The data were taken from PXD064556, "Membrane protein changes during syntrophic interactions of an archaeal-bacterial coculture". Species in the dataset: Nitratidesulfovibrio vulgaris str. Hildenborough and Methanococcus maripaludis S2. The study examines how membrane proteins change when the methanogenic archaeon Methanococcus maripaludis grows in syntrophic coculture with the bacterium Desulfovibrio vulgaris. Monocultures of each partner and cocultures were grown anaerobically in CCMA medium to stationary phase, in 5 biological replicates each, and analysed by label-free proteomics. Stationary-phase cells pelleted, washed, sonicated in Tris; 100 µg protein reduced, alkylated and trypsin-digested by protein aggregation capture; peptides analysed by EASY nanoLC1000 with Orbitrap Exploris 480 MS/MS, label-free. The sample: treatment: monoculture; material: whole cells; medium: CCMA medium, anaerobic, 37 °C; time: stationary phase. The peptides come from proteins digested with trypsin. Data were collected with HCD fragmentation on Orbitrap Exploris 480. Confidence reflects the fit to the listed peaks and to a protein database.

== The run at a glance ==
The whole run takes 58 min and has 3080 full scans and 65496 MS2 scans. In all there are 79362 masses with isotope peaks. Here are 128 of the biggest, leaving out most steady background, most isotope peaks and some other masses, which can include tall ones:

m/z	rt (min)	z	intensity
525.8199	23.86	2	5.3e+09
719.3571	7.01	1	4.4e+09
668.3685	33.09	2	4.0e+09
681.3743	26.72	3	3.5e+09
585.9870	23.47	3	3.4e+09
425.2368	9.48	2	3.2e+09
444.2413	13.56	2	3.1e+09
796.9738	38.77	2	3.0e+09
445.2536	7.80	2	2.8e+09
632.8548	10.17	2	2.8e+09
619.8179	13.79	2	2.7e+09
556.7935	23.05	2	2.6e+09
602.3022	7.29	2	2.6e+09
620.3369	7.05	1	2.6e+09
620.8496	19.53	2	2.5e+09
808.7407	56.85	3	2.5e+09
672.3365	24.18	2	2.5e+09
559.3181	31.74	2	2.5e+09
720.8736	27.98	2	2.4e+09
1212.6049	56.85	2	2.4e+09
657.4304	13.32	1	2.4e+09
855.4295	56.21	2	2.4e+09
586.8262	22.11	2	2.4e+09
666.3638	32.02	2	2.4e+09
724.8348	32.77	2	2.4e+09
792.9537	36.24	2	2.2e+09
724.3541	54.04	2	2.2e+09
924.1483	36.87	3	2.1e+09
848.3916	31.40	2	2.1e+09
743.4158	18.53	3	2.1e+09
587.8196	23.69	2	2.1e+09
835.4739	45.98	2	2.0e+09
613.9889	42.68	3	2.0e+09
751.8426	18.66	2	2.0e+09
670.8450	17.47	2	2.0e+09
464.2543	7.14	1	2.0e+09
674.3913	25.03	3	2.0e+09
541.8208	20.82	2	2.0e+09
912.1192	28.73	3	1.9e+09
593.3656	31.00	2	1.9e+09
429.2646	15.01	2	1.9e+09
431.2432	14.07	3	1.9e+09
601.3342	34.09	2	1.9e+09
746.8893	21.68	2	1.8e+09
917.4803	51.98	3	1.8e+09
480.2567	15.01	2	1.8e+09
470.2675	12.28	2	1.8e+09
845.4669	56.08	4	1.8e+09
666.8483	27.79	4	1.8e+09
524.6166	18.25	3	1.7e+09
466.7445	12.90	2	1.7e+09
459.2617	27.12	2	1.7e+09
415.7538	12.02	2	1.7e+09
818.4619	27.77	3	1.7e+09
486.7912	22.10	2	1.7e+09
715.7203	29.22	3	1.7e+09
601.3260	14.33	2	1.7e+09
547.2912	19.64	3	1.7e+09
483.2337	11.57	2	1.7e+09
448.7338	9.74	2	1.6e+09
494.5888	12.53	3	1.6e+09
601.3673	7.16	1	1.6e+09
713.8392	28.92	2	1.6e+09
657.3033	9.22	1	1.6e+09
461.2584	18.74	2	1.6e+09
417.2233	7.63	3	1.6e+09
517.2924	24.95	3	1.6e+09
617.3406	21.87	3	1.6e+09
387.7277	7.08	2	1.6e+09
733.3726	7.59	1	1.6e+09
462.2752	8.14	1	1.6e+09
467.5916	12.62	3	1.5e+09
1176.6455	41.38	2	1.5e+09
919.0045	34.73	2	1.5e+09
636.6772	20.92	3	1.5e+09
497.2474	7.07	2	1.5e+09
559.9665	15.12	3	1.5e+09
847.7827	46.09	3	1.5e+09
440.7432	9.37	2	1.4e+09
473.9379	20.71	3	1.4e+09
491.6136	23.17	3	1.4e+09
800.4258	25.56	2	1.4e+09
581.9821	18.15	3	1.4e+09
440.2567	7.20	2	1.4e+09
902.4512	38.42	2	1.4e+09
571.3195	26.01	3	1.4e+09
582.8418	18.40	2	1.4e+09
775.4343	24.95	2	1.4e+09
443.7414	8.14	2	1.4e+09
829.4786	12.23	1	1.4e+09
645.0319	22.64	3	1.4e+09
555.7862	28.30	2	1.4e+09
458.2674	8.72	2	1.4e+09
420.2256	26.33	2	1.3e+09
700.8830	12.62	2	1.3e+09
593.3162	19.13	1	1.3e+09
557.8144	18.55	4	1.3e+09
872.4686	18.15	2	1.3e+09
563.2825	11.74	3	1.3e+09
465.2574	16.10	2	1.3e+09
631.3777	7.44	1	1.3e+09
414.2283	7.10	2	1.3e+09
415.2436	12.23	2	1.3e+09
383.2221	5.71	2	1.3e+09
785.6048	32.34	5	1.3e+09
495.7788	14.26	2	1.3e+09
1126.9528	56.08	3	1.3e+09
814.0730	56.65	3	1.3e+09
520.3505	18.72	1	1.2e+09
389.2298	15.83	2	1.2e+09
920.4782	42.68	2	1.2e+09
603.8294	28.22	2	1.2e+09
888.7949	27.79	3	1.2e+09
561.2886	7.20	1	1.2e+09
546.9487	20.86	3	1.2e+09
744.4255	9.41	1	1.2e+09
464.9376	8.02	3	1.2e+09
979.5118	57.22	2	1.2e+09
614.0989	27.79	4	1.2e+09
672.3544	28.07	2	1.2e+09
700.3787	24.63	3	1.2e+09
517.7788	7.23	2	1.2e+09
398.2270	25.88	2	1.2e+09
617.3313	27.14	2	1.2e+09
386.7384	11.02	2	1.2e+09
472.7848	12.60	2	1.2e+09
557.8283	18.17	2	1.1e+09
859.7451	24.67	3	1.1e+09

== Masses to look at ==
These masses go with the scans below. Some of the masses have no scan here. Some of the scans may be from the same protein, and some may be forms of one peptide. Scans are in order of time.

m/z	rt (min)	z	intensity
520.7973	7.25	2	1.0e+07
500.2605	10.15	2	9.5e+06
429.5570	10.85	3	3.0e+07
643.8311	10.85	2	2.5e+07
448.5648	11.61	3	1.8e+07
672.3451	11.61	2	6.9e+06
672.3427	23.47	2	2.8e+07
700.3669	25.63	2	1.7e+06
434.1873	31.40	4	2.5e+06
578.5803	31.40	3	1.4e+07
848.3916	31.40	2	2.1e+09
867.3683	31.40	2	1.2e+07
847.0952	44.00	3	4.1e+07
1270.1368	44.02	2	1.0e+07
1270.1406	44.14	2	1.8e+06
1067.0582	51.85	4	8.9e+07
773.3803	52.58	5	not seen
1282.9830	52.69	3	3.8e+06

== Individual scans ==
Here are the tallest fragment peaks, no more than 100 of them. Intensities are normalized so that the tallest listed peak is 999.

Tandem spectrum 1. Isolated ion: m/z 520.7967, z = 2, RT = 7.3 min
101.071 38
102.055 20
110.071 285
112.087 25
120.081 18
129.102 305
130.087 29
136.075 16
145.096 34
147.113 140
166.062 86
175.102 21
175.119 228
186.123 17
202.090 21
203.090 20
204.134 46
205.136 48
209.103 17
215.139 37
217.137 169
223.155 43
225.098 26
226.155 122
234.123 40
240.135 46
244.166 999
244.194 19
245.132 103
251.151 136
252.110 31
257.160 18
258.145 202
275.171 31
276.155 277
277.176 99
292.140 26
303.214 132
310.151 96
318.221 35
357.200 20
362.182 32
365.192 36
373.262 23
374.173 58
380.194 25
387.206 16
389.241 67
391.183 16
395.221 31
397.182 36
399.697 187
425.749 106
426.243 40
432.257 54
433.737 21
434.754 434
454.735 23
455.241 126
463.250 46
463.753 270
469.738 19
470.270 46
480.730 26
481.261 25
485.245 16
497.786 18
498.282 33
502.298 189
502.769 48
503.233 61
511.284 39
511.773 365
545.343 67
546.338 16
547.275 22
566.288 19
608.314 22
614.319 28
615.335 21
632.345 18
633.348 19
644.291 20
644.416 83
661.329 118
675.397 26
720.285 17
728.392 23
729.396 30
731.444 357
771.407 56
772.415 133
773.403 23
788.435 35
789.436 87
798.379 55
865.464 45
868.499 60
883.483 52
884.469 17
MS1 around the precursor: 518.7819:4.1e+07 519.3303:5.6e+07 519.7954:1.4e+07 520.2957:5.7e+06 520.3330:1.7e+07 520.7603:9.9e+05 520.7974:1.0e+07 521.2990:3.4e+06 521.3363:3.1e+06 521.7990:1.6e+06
Putative peptide: TAHSVLEKR - high, 99%
Assignments: y7++ (434.754); y6 (731.444); imm. H (110.071); y1 (175.119); y2 (303.214); y7-H2O++ (425.749); b3 (310.151); y5 (644.416); y4 (545.343); y7 (868.499); y3 (432.257); y8++ (470.270); y7-NH3++ (426.243); b4 (397.182); a2 (145.096); b3-H2O (292.140); imm. R-NH3 (112.087); b8++ (433.737); imm. E (102.055)

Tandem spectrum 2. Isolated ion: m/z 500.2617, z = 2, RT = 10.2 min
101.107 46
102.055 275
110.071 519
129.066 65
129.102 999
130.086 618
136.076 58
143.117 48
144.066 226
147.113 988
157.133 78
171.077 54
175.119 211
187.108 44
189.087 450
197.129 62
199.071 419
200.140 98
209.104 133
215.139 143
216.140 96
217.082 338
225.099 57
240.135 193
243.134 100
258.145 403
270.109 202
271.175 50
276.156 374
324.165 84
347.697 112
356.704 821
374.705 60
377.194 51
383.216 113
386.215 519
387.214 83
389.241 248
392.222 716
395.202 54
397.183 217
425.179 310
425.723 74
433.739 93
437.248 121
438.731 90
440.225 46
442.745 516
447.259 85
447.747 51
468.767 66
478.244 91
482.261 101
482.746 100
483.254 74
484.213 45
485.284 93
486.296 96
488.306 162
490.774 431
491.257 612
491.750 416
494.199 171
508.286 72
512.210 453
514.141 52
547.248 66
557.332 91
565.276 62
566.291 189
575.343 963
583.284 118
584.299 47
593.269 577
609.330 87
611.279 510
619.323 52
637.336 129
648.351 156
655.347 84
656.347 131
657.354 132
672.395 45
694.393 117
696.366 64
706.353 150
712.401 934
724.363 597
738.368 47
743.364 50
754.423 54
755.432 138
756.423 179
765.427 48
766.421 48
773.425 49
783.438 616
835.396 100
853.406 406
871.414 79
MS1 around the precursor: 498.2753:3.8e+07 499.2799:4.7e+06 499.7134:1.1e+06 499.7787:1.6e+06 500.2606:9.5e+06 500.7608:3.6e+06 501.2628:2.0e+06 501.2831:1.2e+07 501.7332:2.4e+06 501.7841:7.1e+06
Putative peptide: DTAHSVLEK - high, 99%
Assignments: y1-H2O (129.102); y1 (147.113); y5 (575.343); y6 (712.401); y6++ (356.704); y7++ (392.222); y1-NH3 (130.086); y7 (783.438); parent-H2O++ (491.257); b7 (724.363); b6-H2O (593.269); imm. H (110.071); y8++ (442.745); b6 (611.279); b5 (512.210); a2 (189.087); b2-H2O (199.071); parent-NH3++ (491.750); b8 (853.406); y2-H2O (258.145); y2 (276.156); b2 (217.082); b4 (425.179); imm. E (102.055); y3 (389.241); a4 (397.183); b3-H2O (270.109); b5-H2O (494.199); y4 (488.306); b7-H2O (706.353); internal LE-CO (215.139); internal AH (209.104); internal HSVL (437.248); a6 (583.284); y6-H2O (694.393); y7-H2O++ (383.216); y6-H2O++ (347.697); b8-H2O (835.396); internal LE (243.134); y8-H2O++ (433.739); y5-H2O (557.332); internal HSV (324.165); a7 (696.366); internal HS (225.099); internal AHSV (395.202); y7-H2O (765.427); imm. K (101.107); a5 (484.213); internal SV (187.108)

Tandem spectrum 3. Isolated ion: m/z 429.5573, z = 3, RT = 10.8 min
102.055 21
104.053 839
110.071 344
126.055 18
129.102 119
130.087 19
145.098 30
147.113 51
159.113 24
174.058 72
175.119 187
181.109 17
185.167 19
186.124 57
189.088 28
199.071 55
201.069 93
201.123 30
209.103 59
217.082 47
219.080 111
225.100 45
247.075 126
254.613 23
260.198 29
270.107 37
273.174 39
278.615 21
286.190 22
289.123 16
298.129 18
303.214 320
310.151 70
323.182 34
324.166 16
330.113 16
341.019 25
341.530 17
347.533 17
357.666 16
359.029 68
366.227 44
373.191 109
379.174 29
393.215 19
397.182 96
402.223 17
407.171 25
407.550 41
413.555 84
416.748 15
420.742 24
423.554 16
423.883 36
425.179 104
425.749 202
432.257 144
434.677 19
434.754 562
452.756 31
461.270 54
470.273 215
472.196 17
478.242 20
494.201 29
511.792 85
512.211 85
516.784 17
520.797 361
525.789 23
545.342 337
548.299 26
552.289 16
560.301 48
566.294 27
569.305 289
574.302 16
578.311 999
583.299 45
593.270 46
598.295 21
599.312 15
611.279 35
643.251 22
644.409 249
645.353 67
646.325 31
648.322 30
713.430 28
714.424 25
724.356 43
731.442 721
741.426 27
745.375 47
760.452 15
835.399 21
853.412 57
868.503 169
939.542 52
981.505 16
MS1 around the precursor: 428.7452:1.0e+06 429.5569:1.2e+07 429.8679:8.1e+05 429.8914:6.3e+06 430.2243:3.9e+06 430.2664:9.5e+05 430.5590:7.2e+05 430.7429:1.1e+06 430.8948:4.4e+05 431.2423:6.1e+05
Against scan 1, the neutral mass is about 246.07 Da heavier. The peaks in common include that scan's y2, y3, y4, y5, y6, y7, y7++ and y8++. Moved by the same mass: that scan's b4 to 643.251 (b6 here).
Putative peptide: MDTAHSVLEKR - high, 99%
Assignments: y10++ (578.311); imm. M (104.053); y6 (731.442); y7++ (434.754); y9++ (520.797); imm. H (110.071); y4 (545.342); y2 (303.214); y10-H2O++ (569.305); y5 (644.409); y8++ (470.273); y7-H2O++ (425.749); y1 (175.119); y7 (868.503); y3 (432.257); b2 (247.075); a2 (219.080); internal DTAH (425.179); internal TAHS (397.182); y9-H2O++ (511.792); internal TAH (310.151); internal AH (209.103); internal DT-H2O (199.071); y8-H2O++ (461.270); y8 (939.542); internal DT (217.082); internal HS (225.100); y6++ (366.227); y4++ (273.174); parent-NH3+++ (423.883); internal DT-CO (189.088); y6-H2O (713.430); b6 (643.251); y2-NH3 (286.190); b5++ (278.615); imm. E (102.055); y9+++ (347.533); internal AH-CO (181.109); b3-H2O (330.113); parent-H2O+++ (423.554); internal HSV (324.166)

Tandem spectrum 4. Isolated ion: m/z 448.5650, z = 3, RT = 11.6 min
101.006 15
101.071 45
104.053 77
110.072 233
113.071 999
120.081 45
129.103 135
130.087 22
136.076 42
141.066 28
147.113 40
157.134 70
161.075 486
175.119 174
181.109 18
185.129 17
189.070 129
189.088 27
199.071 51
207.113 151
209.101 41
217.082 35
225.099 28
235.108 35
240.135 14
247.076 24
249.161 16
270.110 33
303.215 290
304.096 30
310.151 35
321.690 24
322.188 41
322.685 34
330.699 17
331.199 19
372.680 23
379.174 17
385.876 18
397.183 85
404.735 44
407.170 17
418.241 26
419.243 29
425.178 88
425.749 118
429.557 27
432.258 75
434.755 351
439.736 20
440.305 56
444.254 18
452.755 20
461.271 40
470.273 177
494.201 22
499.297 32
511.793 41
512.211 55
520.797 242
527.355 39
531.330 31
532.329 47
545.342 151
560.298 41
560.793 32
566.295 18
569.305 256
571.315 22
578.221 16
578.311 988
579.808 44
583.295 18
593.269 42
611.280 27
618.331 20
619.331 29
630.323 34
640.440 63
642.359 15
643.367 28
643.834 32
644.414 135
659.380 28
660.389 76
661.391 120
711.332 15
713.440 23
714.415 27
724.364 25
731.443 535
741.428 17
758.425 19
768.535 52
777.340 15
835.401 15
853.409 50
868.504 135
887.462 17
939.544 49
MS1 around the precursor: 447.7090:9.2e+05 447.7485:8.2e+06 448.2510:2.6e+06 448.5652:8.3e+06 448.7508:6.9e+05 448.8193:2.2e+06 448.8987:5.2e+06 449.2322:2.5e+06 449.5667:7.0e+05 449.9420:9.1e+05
Relative to scan 3, the neutral mass is about 57.02 Da heavier. Recurring here: that scan's y5, y6, y7, y7++, y8, y8++, y9++ and y10++. Moved by the same mass: scan 3's b2 to 304.096 (b3 here).
Putative peptide: GMDTAHSVLEKR - high, 99%
Assignments: y10++ (578.311); y6 (731.443); a2 (161.075); y7++ (434.755); y2 (303.215); y10-H2O++ (569.305); y9++ (520.797); imm. H (110.072); y8++ (470.273); y1 (175.119); y4 (545.342); y5 (644.414); y7 (868.504); b2 (189.070); y7-H2O++ (425.749); internal DTAH (425.178); internal TAHS (397.183); imm. M (104.053); y3 (432.258); internal DT-H2O (199.071); y8 (939.544); y9-H2O++ (511.793); y8-H2O++ (461.271); internal DT (217.082); internal TAH (310.151); y11++ (643.834); b3 (304.096); internal HS (225.099); y11+++ (429.557); internal DT-CO (189.088); y6-NH3 (714.415); internal MD (247.076); y10+++ (385.876)

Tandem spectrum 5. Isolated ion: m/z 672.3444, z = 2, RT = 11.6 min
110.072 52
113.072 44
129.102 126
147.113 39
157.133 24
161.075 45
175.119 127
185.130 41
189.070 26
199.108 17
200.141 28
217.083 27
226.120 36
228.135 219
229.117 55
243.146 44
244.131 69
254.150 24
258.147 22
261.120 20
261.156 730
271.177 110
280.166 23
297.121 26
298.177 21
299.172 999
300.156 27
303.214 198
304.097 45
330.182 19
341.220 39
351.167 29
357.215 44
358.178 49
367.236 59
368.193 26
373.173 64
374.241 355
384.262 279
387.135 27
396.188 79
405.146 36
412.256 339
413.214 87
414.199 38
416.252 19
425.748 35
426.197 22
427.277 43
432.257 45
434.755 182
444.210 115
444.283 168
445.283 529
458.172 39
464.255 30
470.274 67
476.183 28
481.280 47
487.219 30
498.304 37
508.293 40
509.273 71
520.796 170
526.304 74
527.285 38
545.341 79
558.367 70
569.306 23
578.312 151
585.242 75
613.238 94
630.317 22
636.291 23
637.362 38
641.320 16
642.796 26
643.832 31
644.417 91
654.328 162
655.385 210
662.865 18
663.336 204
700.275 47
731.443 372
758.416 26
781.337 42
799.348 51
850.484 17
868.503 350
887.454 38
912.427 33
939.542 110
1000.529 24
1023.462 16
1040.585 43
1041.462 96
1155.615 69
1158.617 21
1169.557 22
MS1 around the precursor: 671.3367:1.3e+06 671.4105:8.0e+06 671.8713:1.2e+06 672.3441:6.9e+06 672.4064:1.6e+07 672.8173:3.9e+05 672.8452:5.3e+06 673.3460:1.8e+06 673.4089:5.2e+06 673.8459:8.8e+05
The same neutral mass as scan 4, in a different charge state and at about the same time. The peaks in common include scan 4's y6, y7, y7++, y8, y8++, y9++, y10++ and y11++.
Putative peptide: GMDTAHSVLEKR - high, 99%
Assignments: y6 (731.443); y7 (868.503); parent-H2O++ (663.336); y2 (303.214); y7++ (434.755); y9++ (520.796); y10++ (578.312); y1 (175.119); y8 (939.542); b10 (1041.462); b6 (613.238); y5 (644.417); y4 (545.341); y10 (1155.615); y8++ (470.274); imm. H (110.072); b8 (799.348); b7 (700.275); a2 (161.075); b3 (304.097); y3 (432.257); y9 (1040.585); b8-H2O (781.337); b5-H2O (458.172); b4 (405.146); y7-H2O++ (425.748); b9 (912.427); y11++ (643.832); b5 (476.183); b4-H2O (387.135); b2 (189.070); y10-H2O++ (569.306); b11 (1169.557); y7-H2O (850.484); b10-H2O (1023.462)

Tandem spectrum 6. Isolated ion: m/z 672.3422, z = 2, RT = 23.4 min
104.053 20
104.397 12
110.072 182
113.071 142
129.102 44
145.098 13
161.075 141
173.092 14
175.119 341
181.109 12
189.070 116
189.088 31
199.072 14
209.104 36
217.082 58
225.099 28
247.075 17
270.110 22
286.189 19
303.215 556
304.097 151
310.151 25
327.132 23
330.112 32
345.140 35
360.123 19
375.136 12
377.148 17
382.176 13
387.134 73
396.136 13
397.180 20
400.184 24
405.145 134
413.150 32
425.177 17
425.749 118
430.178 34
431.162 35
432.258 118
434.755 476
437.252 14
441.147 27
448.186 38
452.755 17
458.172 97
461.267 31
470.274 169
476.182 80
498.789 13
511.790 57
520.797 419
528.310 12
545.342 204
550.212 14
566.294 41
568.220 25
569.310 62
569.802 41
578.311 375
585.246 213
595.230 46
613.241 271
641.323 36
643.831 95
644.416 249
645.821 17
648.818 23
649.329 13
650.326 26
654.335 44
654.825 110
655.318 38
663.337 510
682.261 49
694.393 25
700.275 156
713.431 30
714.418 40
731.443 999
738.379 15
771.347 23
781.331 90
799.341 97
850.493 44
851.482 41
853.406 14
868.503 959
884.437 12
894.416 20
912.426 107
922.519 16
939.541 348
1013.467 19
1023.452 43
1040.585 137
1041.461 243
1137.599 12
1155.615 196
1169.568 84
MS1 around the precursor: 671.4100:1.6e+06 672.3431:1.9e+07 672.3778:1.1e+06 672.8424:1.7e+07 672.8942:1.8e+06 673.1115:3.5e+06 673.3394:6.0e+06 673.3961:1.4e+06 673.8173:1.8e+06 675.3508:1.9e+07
Same neutral mass as scan 4, in a different charge state, but 12 min later. The peaks in common include scan 4's y6, y7, y7++, y8, y8++, y9++, y10++ and y11++.
Putative peptide: GMDTAHSVLEKR - high, 99%
Assignments: y6 (731.443); y7 (868.503); y2 (303.215); parent-H2O++ (663.337); y7++ (434.755); y9++ (520.797); y10++ (578.311); y8 (939.541); y1 (175.119); b6 (613.241); y5 (644.416); b10 (1041.461); a6 (585.246); y4 (545.342); y10 (1155.615); imm. H (110.072); y8++ (470.274); b7 (700.275); b3 (304.097); a2 (161.075); y9 (1040.585); b4 (405.145); y3 (432.258); y7-H2O++ (425.749); b2 (189.070); b9 (912.426); b8 (799.341); b5-H2O (458.172); y11++ (643.831); b8-H2O (781.331); b11 (1169.568); b5 (476.182); b4-H2O (387.134); y10-H2O++ (569.310); internal DT (217.082); y9-H2O++ (511.790); b7-H2O (682.261); b6-H2O (595.230); y7-H2O (850.493); b10-H2O (1023.452); y10-NH3++ (569.802); y7-NH3 (851.482); y6-NH3 (714.418); a5 (448.186); internal AH (209.104); internal DT-CO (189.088); y8-H2O++ (461.267); y6-H2O (713.431); internal HS (225.099); internal TAH (310.151); a8 (771.347); b9-H2O (894.416); imm. M (104.053); y2-NH3 (286.189); internal MD (247.075); internal DTAH (425.177); a4 (377.148); y8-NH3 (922.519); internal HSVL (437.252); internal DT-H2O (199.072); internal TA (173.092); internal TA-CO (145.098); y4-NH3 (528.310); internal AH-CO (181.109); y10-H2O (1137.599); a9 (884.437)

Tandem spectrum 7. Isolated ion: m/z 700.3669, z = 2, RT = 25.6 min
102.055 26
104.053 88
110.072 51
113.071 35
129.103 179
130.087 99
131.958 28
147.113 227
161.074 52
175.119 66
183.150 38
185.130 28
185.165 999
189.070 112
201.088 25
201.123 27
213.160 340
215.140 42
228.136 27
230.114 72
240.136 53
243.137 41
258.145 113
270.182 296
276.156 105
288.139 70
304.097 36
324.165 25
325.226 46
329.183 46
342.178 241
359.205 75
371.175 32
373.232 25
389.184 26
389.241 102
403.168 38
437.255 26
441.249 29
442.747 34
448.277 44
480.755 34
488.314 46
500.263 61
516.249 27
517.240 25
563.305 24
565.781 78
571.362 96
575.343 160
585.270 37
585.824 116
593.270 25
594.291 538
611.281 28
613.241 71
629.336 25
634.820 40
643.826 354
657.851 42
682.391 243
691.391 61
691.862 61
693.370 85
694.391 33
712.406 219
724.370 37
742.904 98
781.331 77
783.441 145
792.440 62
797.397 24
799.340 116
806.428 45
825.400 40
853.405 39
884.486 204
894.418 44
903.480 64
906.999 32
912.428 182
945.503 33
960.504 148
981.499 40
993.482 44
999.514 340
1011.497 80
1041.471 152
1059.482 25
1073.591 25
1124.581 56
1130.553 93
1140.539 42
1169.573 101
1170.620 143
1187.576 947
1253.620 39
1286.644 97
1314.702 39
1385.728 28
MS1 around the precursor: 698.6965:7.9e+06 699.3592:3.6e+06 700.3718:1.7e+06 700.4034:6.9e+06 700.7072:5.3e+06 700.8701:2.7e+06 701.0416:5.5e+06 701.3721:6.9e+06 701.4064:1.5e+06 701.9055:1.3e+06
Compared with scan 2, the neutral mass is about 400.21 Da heavier. Shared peaks include that scan's y1, y2, y3, y4, y5, y6, y7 and y8++. Moved by the same mass: that scan's b4 to 825.400 (b8 here), b5 to 912.428 (b9 here), b6 to 1011.497 (b10 here), b7 to 1124.581 (b11 here), b8 to 1253.620 (b12 here).
Putative peptide: IVGMDTAHSVLEK - high, 99%
Assignments: a2 (185.165); y11 (1187.576); y11++ (594.291); y12++ (643.826); b2 (213.160); y9 (999.514); b3 (270.182); y1 (147.113); y6 (712.406); y8 (884.486); b9 (912.428); y1-H2O (129.103); y5 (575.343); y7 (783.441); y2-H2O (258.145); internal GM (189.070); y2 (276.156); y3 (389.241); y11-H2O (1169.573); y1-NH3 (130.087); y12 (1286.644); y10 (1130.553); imm. M (104.053); b10 (1011.497); y10++ (565.781); internal VGM (288.139); y9++ (500.263); parent-NH3++ (691.862); b11 (1124.581); internal GM-CO (161.074); imm. H (110.072); y4 (488.314); b9-H2O (894.418); b10-H2O (993.482); internal LE-CO (215.140); internal LE (243.137); y12-H2O++ (634.820); b8 (825.400); y9-H2O (981.499); b12 (1253.620); internal VGMD (403.168); internal GMD (304.097); y8++ (442.747); y6-H2O (694.391); b5 (516.249); imm. E (102.055); internal HSVL (437.255); a8 (797.397)

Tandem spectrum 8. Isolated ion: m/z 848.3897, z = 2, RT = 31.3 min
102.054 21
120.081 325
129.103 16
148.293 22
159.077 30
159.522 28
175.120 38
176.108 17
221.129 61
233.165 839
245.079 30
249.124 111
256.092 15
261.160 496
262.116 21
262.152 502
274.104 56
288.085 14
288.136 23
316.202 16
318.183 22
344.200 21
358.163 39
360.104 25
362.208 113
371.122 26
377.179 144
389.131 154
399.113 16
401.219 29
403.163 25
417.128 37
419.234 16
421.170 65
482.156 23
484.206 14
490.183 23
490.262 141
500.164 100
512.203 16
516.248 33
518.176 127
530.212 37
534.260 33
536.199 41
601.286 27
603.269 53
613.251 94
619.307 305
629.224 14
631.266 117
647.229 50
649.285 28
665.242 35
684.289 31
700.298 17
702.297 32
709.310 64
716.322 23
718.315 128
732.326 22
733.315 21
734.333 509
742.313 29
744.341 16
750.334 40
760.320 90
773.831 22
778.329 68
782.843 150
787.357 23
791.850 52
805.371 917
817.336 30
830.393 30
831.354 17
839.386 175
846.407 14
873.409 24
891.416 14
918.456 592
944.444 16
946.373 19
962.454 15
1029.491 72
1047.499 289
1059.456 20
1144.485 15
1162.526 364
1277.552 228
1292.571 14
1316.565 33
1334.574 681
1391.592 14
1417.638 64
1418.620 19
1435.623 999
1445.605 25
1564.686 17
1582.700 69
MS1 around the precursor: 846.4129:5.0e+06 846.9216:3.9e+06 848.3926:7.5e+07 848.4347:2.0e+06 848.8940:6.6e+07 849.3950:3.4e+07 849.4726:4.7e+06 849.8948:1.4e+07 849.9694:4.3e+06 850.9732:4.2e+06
Putative peptide: IFTGDDELADELDSR - high, 99%
Assignments: y13 (1435.623); y7 (805.371); a2 (233.165); y12 (1334.574); y8 (918.456); y6 (734.333); y2 (262.152); b2 (261.160); y10 (1162.526); imm. F (120.081); y5 (619.307); y9 (1047.499); y11 (1277.552); parent-H2O++ (839.386); internal TGDD (389.131); y14-H2O++ (782.843); y3 (377.179); y4 (490.262); y13++ (718.315); b3 (362.208); internal FT (249.124); b7-H2O (760.320); y9-H2O (1029.491); y14 (1582.700); b7 (778.329); internal FTGD (421.170); y13-H2O++ (709.310); internal FT-CO (221.129); internal TGD (274.104); y14++ (791.850); a7 (750.334); internal DEL (358.163); y1 (175.120); internal GDDE (417.128); y12-H2O (1316.565); b5-H2O (516.248); b5 (534.260); internal TG (159.077); internal DE (245.079); b4-H2O (401.219); b6 (649.285); internal DDE (360.104); b8-H2O (873.409); y7-H2O (787.357); y6-H2O (716.322); b3-H2O (344.200); imm. E (102.054); y14-H2O (1564.686); b4 (419.234); b9-H2O (944.444); b9 (962.454); internal TGD-H2O (256.092); internal GDD (288.085); b8 (891.416)

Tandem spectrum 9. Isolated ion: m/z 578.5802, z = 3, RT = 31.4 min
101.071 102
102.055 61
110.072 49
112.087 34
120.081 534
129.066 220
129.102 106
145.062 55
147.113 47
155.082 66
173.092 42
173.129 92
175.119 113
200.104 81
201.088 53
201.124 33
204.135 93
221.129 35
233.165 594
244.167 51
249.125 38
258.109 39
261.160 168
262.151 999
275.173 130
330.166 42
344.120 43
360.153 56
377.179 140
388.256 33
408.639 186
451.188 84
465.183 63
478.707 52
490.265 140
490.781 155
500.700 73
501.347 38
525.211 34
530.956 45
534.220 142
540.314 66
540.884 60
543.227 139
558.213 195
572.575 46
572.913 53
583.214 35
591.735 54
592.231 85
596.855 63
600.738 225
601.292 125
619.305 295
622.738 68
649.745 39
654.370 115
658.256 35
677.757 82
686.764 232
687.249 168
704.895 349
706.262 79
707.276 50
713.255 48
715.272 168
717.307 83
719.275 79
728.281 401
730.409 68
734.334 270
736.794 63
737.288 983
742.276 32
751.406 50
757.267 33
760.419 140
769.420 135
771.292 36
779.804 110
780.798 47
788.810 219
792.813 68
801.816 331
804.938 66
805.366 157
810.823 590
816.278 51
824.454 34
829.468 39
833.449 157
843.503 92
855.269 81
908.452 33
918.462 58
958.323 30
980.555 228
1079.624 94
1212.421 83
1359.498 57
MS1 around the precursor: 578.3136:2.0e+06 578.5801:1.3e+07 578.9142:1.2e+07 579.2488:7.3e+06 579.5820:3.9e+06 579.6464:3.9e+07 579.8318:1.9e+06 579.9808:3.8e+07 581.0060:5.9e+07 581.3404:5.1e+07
Compared with scan 8, the neutral mass is about 37.95 Da heavier. Recurring here: that scan's y1, y2, y3, y4, y5, y6, y7 and y8. Shifted by that mass, divided by the ion's charge: that scan's b7 to 816.278, y13++ to 737.288, y14++ to 810.823.
Putative peptide: IFTGDDELADELDSR + a calcium ion in place of two protons (+37.947 Da) (site open) - fairly high, 90%
Assignments: y2 (262.151); y13++ (737.288); a2 (233.165); y14++ (810.823); imm. F (120.081); y13-H2O++ (728.281); y14-H2O++ (801.816); y5 (619.305); y6 (734.334); y12++ (686.764); y10++ (600.738); b2 (261.160); y7 (805.366); y9-H2O++ (534.220); y3 (377.179); y4 (490.265); y9++ (543.227); y5-H2O (601.292); y1 (175.119); y10-NH3++ (592.231); y6-NH3 (717.307); y12-H2O++ (677.757); imm. E (102.055); y14+++ (540.884); y8 (918.462); y3-NH3 (360.153); y10-H2O++ (591.735); parent-H2O+++ M+1 (572.913); b7 (816.278); parent-H2O+++ (572.575); y11-NH3++ (649.745); internal FT (249.125); internal FT-CO (221.129); y11++ (658.256); imm. R-NH3 (112.087)

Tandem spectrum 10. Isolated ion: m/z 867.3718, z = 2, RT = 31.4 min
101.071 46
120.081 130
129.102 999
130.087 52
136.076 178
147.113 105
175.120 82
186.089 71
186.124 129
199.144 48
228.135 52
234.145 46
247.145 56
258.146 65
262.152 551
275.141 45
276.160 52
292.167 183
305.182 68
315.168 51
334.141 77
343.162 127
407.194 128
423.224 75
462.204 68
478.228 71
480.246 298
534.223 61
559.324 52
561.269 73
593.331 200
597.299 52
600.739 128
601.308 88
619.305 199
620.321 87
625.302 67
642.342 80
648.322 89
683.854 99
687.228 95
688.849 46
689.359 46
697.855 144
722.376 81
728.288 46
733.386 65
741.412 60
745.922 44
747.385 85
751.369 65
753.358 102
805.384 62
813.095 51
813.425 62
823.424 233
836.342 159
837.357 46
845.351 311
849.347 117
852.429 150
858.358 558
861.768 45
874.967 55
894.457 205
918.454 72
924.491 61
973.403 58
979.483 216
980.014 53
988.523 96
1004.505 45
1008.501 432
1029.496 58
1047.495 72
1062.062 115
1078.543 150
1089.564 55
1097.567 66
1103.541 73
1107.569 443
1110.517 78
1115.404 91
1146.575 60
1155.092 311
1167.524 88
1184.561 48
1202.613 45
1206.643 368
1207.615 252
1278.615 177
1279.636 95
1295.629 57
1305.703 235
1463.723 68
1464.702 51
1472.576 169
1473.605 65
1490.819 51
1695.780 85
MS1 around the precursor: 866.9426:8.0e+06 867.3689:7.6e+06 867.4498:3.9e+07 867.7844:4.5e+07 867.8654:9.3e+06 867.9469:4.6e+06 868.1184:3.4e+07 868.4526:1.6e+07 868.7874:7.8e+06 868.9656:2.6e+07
Putative peptide: IFTGDDELADELDSR + a potassium ion in place of a proton (+37.956 Da) (site open) - low, 40%
Assignments: parent-H2O++ (858.358); y2 (262.152); y5 (619.305); b13 (1472.576); imm. F (120.081); b6 (687.228); y1 (175.120); y9 (1047.495); y8 (918.454); y7 (805.384); y9-H2O (1029.496); y13-H2O++ (728.288)

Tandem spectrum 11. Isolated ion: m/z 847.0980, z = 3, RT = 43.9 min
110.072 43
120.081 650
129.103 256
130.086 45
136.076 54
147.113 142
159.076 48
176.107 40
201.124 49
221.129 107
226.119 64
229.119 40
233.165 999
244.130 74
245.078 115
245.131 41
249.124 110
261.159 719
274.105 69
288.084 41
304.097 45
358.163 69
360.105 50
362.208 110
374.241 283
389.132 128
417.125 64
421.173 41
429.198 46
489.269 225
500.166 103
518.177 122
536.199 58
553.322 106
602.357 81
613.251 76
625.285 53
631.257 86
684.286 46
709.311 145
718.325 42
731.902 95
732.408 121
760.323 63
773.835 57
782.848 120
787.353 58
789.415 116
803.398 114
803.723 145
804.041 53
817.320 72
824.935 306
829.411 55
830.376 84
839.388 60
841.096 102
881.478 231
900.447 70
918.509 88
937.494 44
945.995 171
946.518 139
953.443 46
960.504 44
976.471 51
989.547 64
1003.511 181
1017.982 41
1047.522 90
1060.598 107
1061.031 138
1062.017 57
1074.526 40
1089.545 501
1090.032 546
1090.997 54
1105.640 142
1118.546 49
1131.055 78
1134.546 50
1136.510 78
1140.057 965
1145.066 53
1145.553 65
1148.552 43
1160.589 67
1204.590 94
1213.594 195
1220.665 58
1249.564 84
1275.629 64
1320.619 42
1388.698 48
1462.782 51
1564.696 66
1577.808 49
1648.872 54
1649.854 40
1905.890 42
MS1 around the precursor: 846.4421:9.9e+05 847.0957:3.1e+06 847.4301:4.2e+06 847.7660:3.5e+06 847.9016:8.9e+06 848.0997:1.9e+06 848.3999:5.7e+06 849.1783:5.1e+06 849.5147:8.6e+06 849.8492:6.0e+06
Relative to scan 8, the neutral mass is about 843.51 Da heavier. The peaks in common include that scan's b2 and b3. Moved by the same mass, divided by the ion's charge: that scan's y2 to 1105.640 (y9 here), y3 to 1220.665 (y10 here), y6 to 1577.808 (y13 here), y7 to 1648.872 (y14 here), y14++ to 1213.594 (y21++ here).
Putative peptide: IFTGDDELADELDSRFLIDINK - high, 99%
Assignments: a2 (233.165); b20++ (1140.057); b2 (261.159); imm. F (120.081); y19++ (1089.545); y14++ (824.935); y3 (374.241); y1-H2O (129.103); y15++ (881.478); y4 (489.269); y21++ (1213.594); y17++ (1003.511); y16++ (945.995); y1 (147.113); y9 (1105.640); y18++ (1061.031); internal TGDD (389.132); y12++ M+1 (732.408); y13++ (789.415); internal DE (245.078); b3 (362.208); internal FT (249.124); internal FT-CO (221.129); y9++ (553.322); parent-H2O+++ (841.096); y12++ (731.902); y21-H2O++ (1204.590); b15-H2O++ (830.376); y5 (602.357); b20-H2O++ (1131.055); y2-NH3 (244.130); internal TGD (274.105); internal DEL (358.163); internal GDDE (417.125); b7-H2O (760.323); b15++ (839.388); y10 (1220.665); y14 (1648.872); y12 (1462.782); internal DDE (360.105); y13 (1577.808); internal LD-CO (201.124); internal TG (159.076); internal DELA (429.198); y1-NH3 (130.086); y16-NH3++ (937.494); internal FTGD (421.173); internal GDD (288.084); internal LD (229.119); b19-H2O++ (1074.526)

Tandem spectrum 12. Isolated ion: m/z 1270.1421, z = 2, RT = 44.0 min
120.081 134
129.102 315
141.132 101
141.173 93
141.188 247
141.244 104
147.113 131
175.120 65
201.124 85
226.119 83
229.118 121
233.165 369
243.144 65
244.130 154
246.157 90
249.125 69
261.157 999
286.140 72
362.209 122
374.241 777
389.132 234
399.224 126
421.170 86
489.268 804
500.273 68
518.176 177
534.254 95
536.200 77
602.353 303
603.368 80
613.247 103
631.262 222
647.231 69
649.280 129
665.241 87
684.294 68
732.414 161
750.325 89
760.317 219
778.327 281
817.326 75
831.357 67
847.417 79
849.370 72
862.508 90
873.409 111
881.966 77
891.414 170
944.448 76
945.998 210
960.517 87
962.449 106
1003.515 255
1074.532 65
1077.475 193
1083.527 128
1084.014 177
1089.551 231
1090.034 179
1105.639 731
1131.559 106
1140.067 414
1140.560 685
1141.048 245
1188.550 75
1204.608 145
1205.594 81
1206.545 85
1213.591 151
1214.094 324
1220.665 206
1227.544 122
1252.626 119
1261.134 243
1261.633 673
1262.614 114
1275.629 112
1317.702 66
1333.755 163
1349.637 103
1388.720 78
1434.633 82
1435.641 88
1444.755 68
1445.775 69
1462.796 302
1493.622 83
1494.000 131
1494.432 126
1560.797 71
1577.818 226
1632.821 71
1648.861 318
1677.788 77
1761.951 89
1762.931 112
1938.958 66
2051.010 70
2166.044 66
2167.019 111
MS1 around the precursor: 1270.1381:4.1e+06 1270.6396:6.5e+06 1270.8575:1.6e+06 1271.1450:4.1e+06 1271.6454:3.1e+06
Same neutral mass as scan 11, at another charge and at about the same time. Recurring here: scan 11's y10, y12, y13, y14, y16++, y17++, y19++ and y21++.
Putative peptide: IFTGDDELADELDSRFLIDINK - high, 99%
Assignments: b2 (261.157); y4 (489.268); y3 (374.241); y9 (1105.639); b20++ M+1 (1140.560); parent-NH3++ (1261.633); b20++ (1140.067); a2 (233.165); y21++ M+1 (1214.094); y14 (1648.861); y1-H2O (129.102); y5 (602.353); y12 (1462.796); b7 (778.327); y17++ (1003.515); parent-H2O++ (1261.134); internal TGDD (389.132); y19++ (1089.551); y13 (1577.818); b7-H2O (760.317); y16++ (945.998); y10 (1220.665); b10 (1077.475); b8 (891.414); y11 (1333.755); y2-NH3 (244.130); y21++ (1213.591); imm. F (120.081); y1 (147.113); b6 (649.280); b19++ (1083.527); b3 (362.209); internal LD (229.118); b8-H2O (873.409); b20-NH3++ (1131.559); b9 (962.449); b5 (534.254); y7 (862.508); y15 (1761.951); b13 M+1 (1435.641); internal FTGD (421.170); internal LD-CO (201.124); b13 (1434.633); b15 (1677.788); b9-H2O (944.448); y13-NH3 (1560.797); b18 (2051.010); internal FT (249.125); y12-NH3 (1445.775); b19 (2166.044); y2-H2O (243.144)

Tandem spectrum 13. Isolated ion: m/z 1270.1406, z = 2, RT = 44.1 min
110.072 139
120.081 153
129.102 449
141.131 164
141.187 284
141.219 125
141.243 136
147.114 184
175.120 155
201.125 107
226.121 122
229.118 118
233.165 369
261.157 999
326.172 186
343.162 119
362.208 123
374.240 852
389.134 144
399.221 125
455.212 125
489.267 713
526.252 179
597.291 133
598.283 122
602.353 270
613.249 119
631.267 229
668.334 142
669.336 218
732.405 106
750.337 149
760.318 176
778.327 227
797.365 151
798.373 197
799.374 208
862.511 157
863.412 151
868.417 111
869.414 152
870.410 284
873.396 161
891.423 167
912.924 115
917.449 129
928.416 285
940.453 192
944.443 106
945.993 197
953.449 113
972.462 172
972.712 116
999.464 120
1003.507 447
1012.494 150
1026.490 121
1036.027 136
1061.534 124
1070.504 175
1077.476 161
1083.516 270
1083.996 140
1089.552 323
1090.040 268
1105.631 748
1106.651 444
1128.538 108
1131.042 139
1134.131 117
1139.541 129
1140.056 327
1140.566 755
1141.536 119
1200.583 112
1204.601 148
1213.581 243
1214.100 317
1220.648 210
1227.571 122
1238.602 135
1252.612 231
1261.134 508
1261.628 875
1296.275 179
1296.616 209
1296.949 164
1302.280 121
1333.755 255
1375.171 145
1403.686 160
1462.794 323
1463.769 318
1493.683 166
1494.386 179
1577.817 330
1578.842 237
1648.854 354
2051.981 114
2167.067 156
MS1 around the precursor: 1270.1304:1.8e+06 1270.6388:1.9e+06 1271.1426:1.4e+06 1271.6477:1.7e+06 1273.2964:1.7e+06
The same precursor as scan 12 and at about the same time. The peaks in common include that scan's y10, y11, y12, y13, y14, y16++, y17++ and y21++.
Putative peptide: IFTGDDELADELDSRFLIDINK - high, 99%
Assignments: b2 (261.157); parent-NH3++ (1261.628); y3 (374.240); b20++ M+1 (1140.566); y9 (1105.631); y4 (489.267); parent-H2O++ (1261.134); y1-H2O (129.102); y17++ (1003.507); a2 (233.165); y14 (1648.854); y13 (1577.817); b20++ (1140.056); y12 (1462.794); b19++ (1083.516); y5 (602.353); y11 (1333.755); y21++ (1213.581); b6-H2O (631.267); b7 (778.327); y10 (1220.648); y16++ (945.993); y1 (147.114); b7-H2O (760.318); b8 (891.423); b10 (1077.476); b8-H2O (873.396); y7 (862.511); imm. F (120.081); a8 (863.412); y21-H2O++ (1204.601); b20-H2O++ (1131.042); b3 (362.208); internal DIN (343.162); internal LD (229.118); b16++ (912.924); internal LD-CO (201.125); b9-H2O (944.443)

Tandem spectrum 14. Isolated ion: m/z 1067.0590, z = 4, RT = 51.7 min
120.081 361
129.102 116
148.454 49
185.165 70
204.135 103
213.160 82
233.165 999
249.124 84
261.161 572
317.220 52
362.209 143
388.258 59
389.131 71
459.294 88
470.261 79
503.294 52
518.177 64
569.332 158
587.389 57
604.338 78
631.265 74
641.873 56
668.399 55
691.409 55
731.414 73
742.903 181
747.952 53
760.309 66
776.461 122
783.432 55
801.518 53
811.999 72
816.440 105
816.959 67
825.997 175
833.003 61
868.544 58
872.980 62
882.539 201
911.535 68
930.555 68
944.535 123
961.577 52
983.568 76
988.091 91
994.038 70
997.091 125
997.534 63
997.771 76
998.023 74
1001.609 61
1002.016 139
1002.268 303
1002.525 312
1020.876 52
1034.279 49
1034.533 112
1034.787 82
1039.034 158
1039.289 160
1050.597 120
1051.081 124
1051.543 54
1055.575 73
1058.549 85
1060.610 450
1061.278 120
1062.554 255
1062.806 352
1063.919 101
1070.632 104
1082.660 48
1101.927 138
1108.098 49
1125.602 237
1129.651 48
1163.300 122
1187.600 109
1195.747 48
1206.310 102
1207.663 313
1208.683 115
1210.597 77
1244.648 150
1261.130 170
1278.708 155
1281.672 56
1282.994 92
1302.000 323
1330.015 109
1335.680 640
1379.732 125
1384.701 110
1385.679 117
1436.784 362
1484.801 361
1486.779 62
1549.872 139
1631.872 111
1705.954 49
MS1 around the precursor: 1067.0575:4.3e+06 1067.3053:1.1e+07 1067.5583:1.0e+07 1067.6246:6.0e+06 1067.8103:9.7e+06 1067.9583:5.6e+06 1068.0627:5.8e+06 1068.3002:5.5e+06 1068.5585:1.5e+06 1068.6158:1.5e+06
Putative peptide: IFTGDDELADELDSRFLIDINKLFPEEQAETLKAAIGK - low, 50% or IFTGDDELADELDSRFLIDINKLFPEEQAETIKAAIGK - low, 50%
Assignments for the first candidate: a2 (233.165); y36+++ (1335.680); b2 (261.161); y14 (1484.801); imm. F (120.081); parent-NH3++++ (1062.806); y35+++ (1302.000); y36++++ M+2 (1002.525); y36++++ M+1 (1002.268); parent-H2O++++ (1062.554); y30+++ (1125.602); y14++ (742.903); b22++ (1261.130); y33+++ (1244.648); b3 (362.209); y36++++ (1002.016); y29+++ (1101.927); y25+++ (944.535); y31+++ (1163.300); y19++ (1050.597); y1-H2O (129.102); y15 (1631.872); y37+++ (1384.701); y15++ (816.440); y2 (204.135); y32+++ (1206.310); y34+++ (1282.994); y5 (459.294); internal FT (249.124); b6-H2O (631.265); internal TGDD (389.131); y18++ (994.038); y9 (930.555); b7-H2O (760.309); y16++ (872.980); y10 (1001.609); y4 (388.258); y6 (587.389); y8 (801.518); y3 (317.220); y20++ (1108.098); y11 (1129.651)
Another precursor seems to contribute: LVEQVVDKGSKVVIGVLGTAFPFIVTGTTPK (3+), giving b2 (213.160); b4 (470.261); b5 (569.332); b6 (668.399); b7 (783.432); b10 (1055.575); y10 (1060.610); y12 (1278.708); y14 (1436.784); y15 (1549.872); y17 (1705.954)

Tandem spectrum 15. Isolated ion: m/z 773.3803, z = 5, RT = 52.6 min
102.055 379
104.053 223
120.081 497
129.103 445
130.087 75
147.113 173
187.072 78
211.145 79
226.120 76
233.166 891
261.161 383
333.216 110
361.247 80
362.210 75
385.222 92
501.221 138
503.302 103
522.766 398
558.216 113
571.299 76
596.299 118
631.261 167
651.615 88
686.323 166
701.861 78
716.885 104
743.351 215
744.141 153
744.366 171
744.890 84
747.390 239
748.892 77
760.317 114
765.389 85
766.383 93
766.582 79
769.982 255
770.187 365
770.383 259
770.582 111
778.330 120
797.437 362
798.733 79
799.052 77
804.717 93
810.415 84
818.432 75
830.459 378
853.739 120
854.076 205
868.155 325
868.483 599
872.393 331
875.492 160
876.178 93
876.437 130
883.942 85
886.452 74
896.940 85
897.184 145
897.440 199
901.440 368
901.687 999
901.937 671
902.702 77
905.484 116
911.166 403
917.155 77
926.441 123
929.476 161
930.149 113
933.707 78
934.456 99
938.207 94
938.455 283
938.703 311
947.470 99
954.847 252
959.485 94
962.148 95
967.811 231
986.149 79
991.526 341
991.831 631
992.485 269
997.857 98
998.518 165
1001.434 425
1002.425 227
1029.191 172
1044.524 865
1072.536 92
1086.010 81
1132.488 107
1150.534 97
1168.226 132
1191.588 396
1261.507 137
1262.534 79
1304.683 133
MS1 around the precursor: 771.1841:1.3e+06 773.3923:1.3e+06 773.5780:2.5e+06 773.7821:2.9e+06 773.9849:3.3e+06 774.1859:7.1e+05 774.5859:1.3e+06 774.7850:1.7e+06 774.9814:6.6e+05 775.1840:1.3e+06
Putative peptide: no confident match

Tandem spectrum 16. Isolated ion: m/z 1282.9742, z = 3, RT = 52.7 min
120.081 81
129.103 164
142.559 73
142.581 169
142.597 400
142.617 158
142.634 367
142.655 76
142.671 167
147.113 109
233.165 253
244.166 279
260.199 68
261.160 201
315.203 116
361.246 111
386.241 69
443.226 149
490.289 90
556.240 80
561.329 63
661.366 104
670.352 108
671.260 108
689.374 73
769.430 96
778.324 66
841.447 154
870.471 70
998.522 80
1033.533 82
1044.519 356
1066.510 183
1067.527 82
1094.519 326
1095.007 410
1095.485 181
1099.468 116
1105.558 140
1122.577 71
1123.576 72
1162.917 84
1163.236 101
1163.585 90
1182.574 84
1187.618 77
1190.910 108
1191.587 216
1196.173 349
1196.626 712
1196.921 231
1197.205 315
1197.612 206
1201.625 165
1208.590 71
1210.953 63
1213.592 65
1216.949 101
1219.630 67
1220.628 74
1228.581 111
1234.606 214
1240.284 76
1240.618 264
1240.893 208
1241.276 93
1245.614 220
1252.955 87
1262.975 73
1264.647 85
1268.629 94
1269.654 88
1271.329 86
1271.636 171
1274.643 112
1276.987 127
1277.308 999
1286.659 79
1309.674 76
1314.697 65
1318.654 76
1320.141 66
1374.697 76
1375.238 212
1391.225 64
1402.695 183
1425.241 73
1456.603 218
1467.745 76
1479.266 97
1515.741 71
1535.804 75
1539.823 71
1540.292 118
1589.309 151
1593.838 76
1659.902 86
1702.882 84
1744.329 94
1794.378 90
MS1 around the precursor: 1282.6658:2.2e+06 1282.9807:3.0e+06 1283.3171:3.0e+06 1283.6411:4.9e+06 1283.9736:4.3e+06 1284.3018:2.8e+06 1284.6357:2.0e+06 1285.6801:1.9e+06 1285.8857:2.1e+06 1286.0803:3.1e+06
Putative peptide: IFTGDDELADELDSRFLIDINKLFPEEQAETLK with a sodium ion in place of a proton (+21.982 Da) (unlocalised) - very low, 20% or IFTGDDELADELDSRFLIDINKLFPEEQAETIK with a sodium ion in place of a proton (+21.982 Da) (unlocalised) - very low, 20%
Assignments for the first candidate: parent-NH3+++ (1277.308); y9 (1044.519); y20++ (1196.173); b19++ (1094.519); a2 (233.165); b13 (1456.603); y10 (1191.587); b2 (261.160); y1-H2O (129.103); parent-H2O+++ (1276.987); b10 (1099.468); y3 (361.246); y1 (147.113); b6 (671.260); b31++ (1794.378); y4 (490.289); y14 (1659.902); imm. F (120.081); b5 (556.240); y11-H2O (1286.659); y20-NH3++ (1187.618); y25++ (1467.745); y6 (689.374); y2 (260.199); b23-NH3++ (1320.141); y5 (561.329)

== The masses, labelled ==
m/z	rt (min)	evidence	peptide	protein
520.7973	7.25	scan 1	TAHSVLEKR	mcrA
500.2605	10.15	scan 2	DTAHSVLEK	mcrA
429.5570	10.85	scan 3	MDTAHSVLEKR	mcrA
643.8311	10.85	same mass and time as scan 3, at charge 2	MDTAHSVLEKR	mcrA
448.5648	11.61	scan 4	GMDTAHSVLEKR	mcrA
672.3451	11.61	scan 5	GMDTAHSVLEKR	mcrA
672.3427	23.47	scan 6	GMDTAHSVLEKR	mcrA
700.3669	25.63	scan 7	IVGMDTAHSVLEK	mcrA
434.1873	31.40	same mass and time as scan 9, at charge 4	IFTGDDELADELDSR with a calcium ion in place of two protons (+37.947 Da) (unlocalised)	mcrA
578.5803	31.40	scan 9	IFTGDDELADELDSR with a calcium ion in place of two protons (+37.947 Da) (unlocalised)	mcrA
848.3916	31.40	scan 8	IFTGDDELADELDSR	mcrA
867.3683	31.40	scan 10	IFTGDDELADELDSR and a potassium ion in place of a proton (+37.956 Da), position not fixed by the fragments (only a guess)	mcrA, if the peptide is right
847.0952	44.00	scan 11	IFTGDDELADELDSRFLIDINK	mcrA
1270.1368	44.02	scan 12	IFTGDDELADELDSRFLIDINK	mcrA
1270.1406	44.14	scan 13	IFTGDDELADELDSRFLIDINK	mcrA
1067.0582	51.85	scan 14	IFTGDDELADELDSRFLIDINKLFPEEQAETLKAAIGK (I or L uncertain)	mcrA
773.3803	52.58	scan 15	no label	-
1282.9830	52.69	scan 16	IFTGDDELADELDSRFLIDINKLFPEEQAETLK plus a sodium ion in place of a proton (+21.982 Da), site not determined (only a guess)	mcrA, if the peptide is right

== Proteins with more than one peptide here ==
- Scans 1, 2, 3, 4, 5, 6, 7, 8, 9, 11, 12, 13 and 14: 8 peptides of Methyl-coenzyme M reductase subunit alpha (mcrA, Q6LWZ5). These scans cover residues 110-123 and 169-206 of its 553 residues. Scans 10 and 16 may belong here too.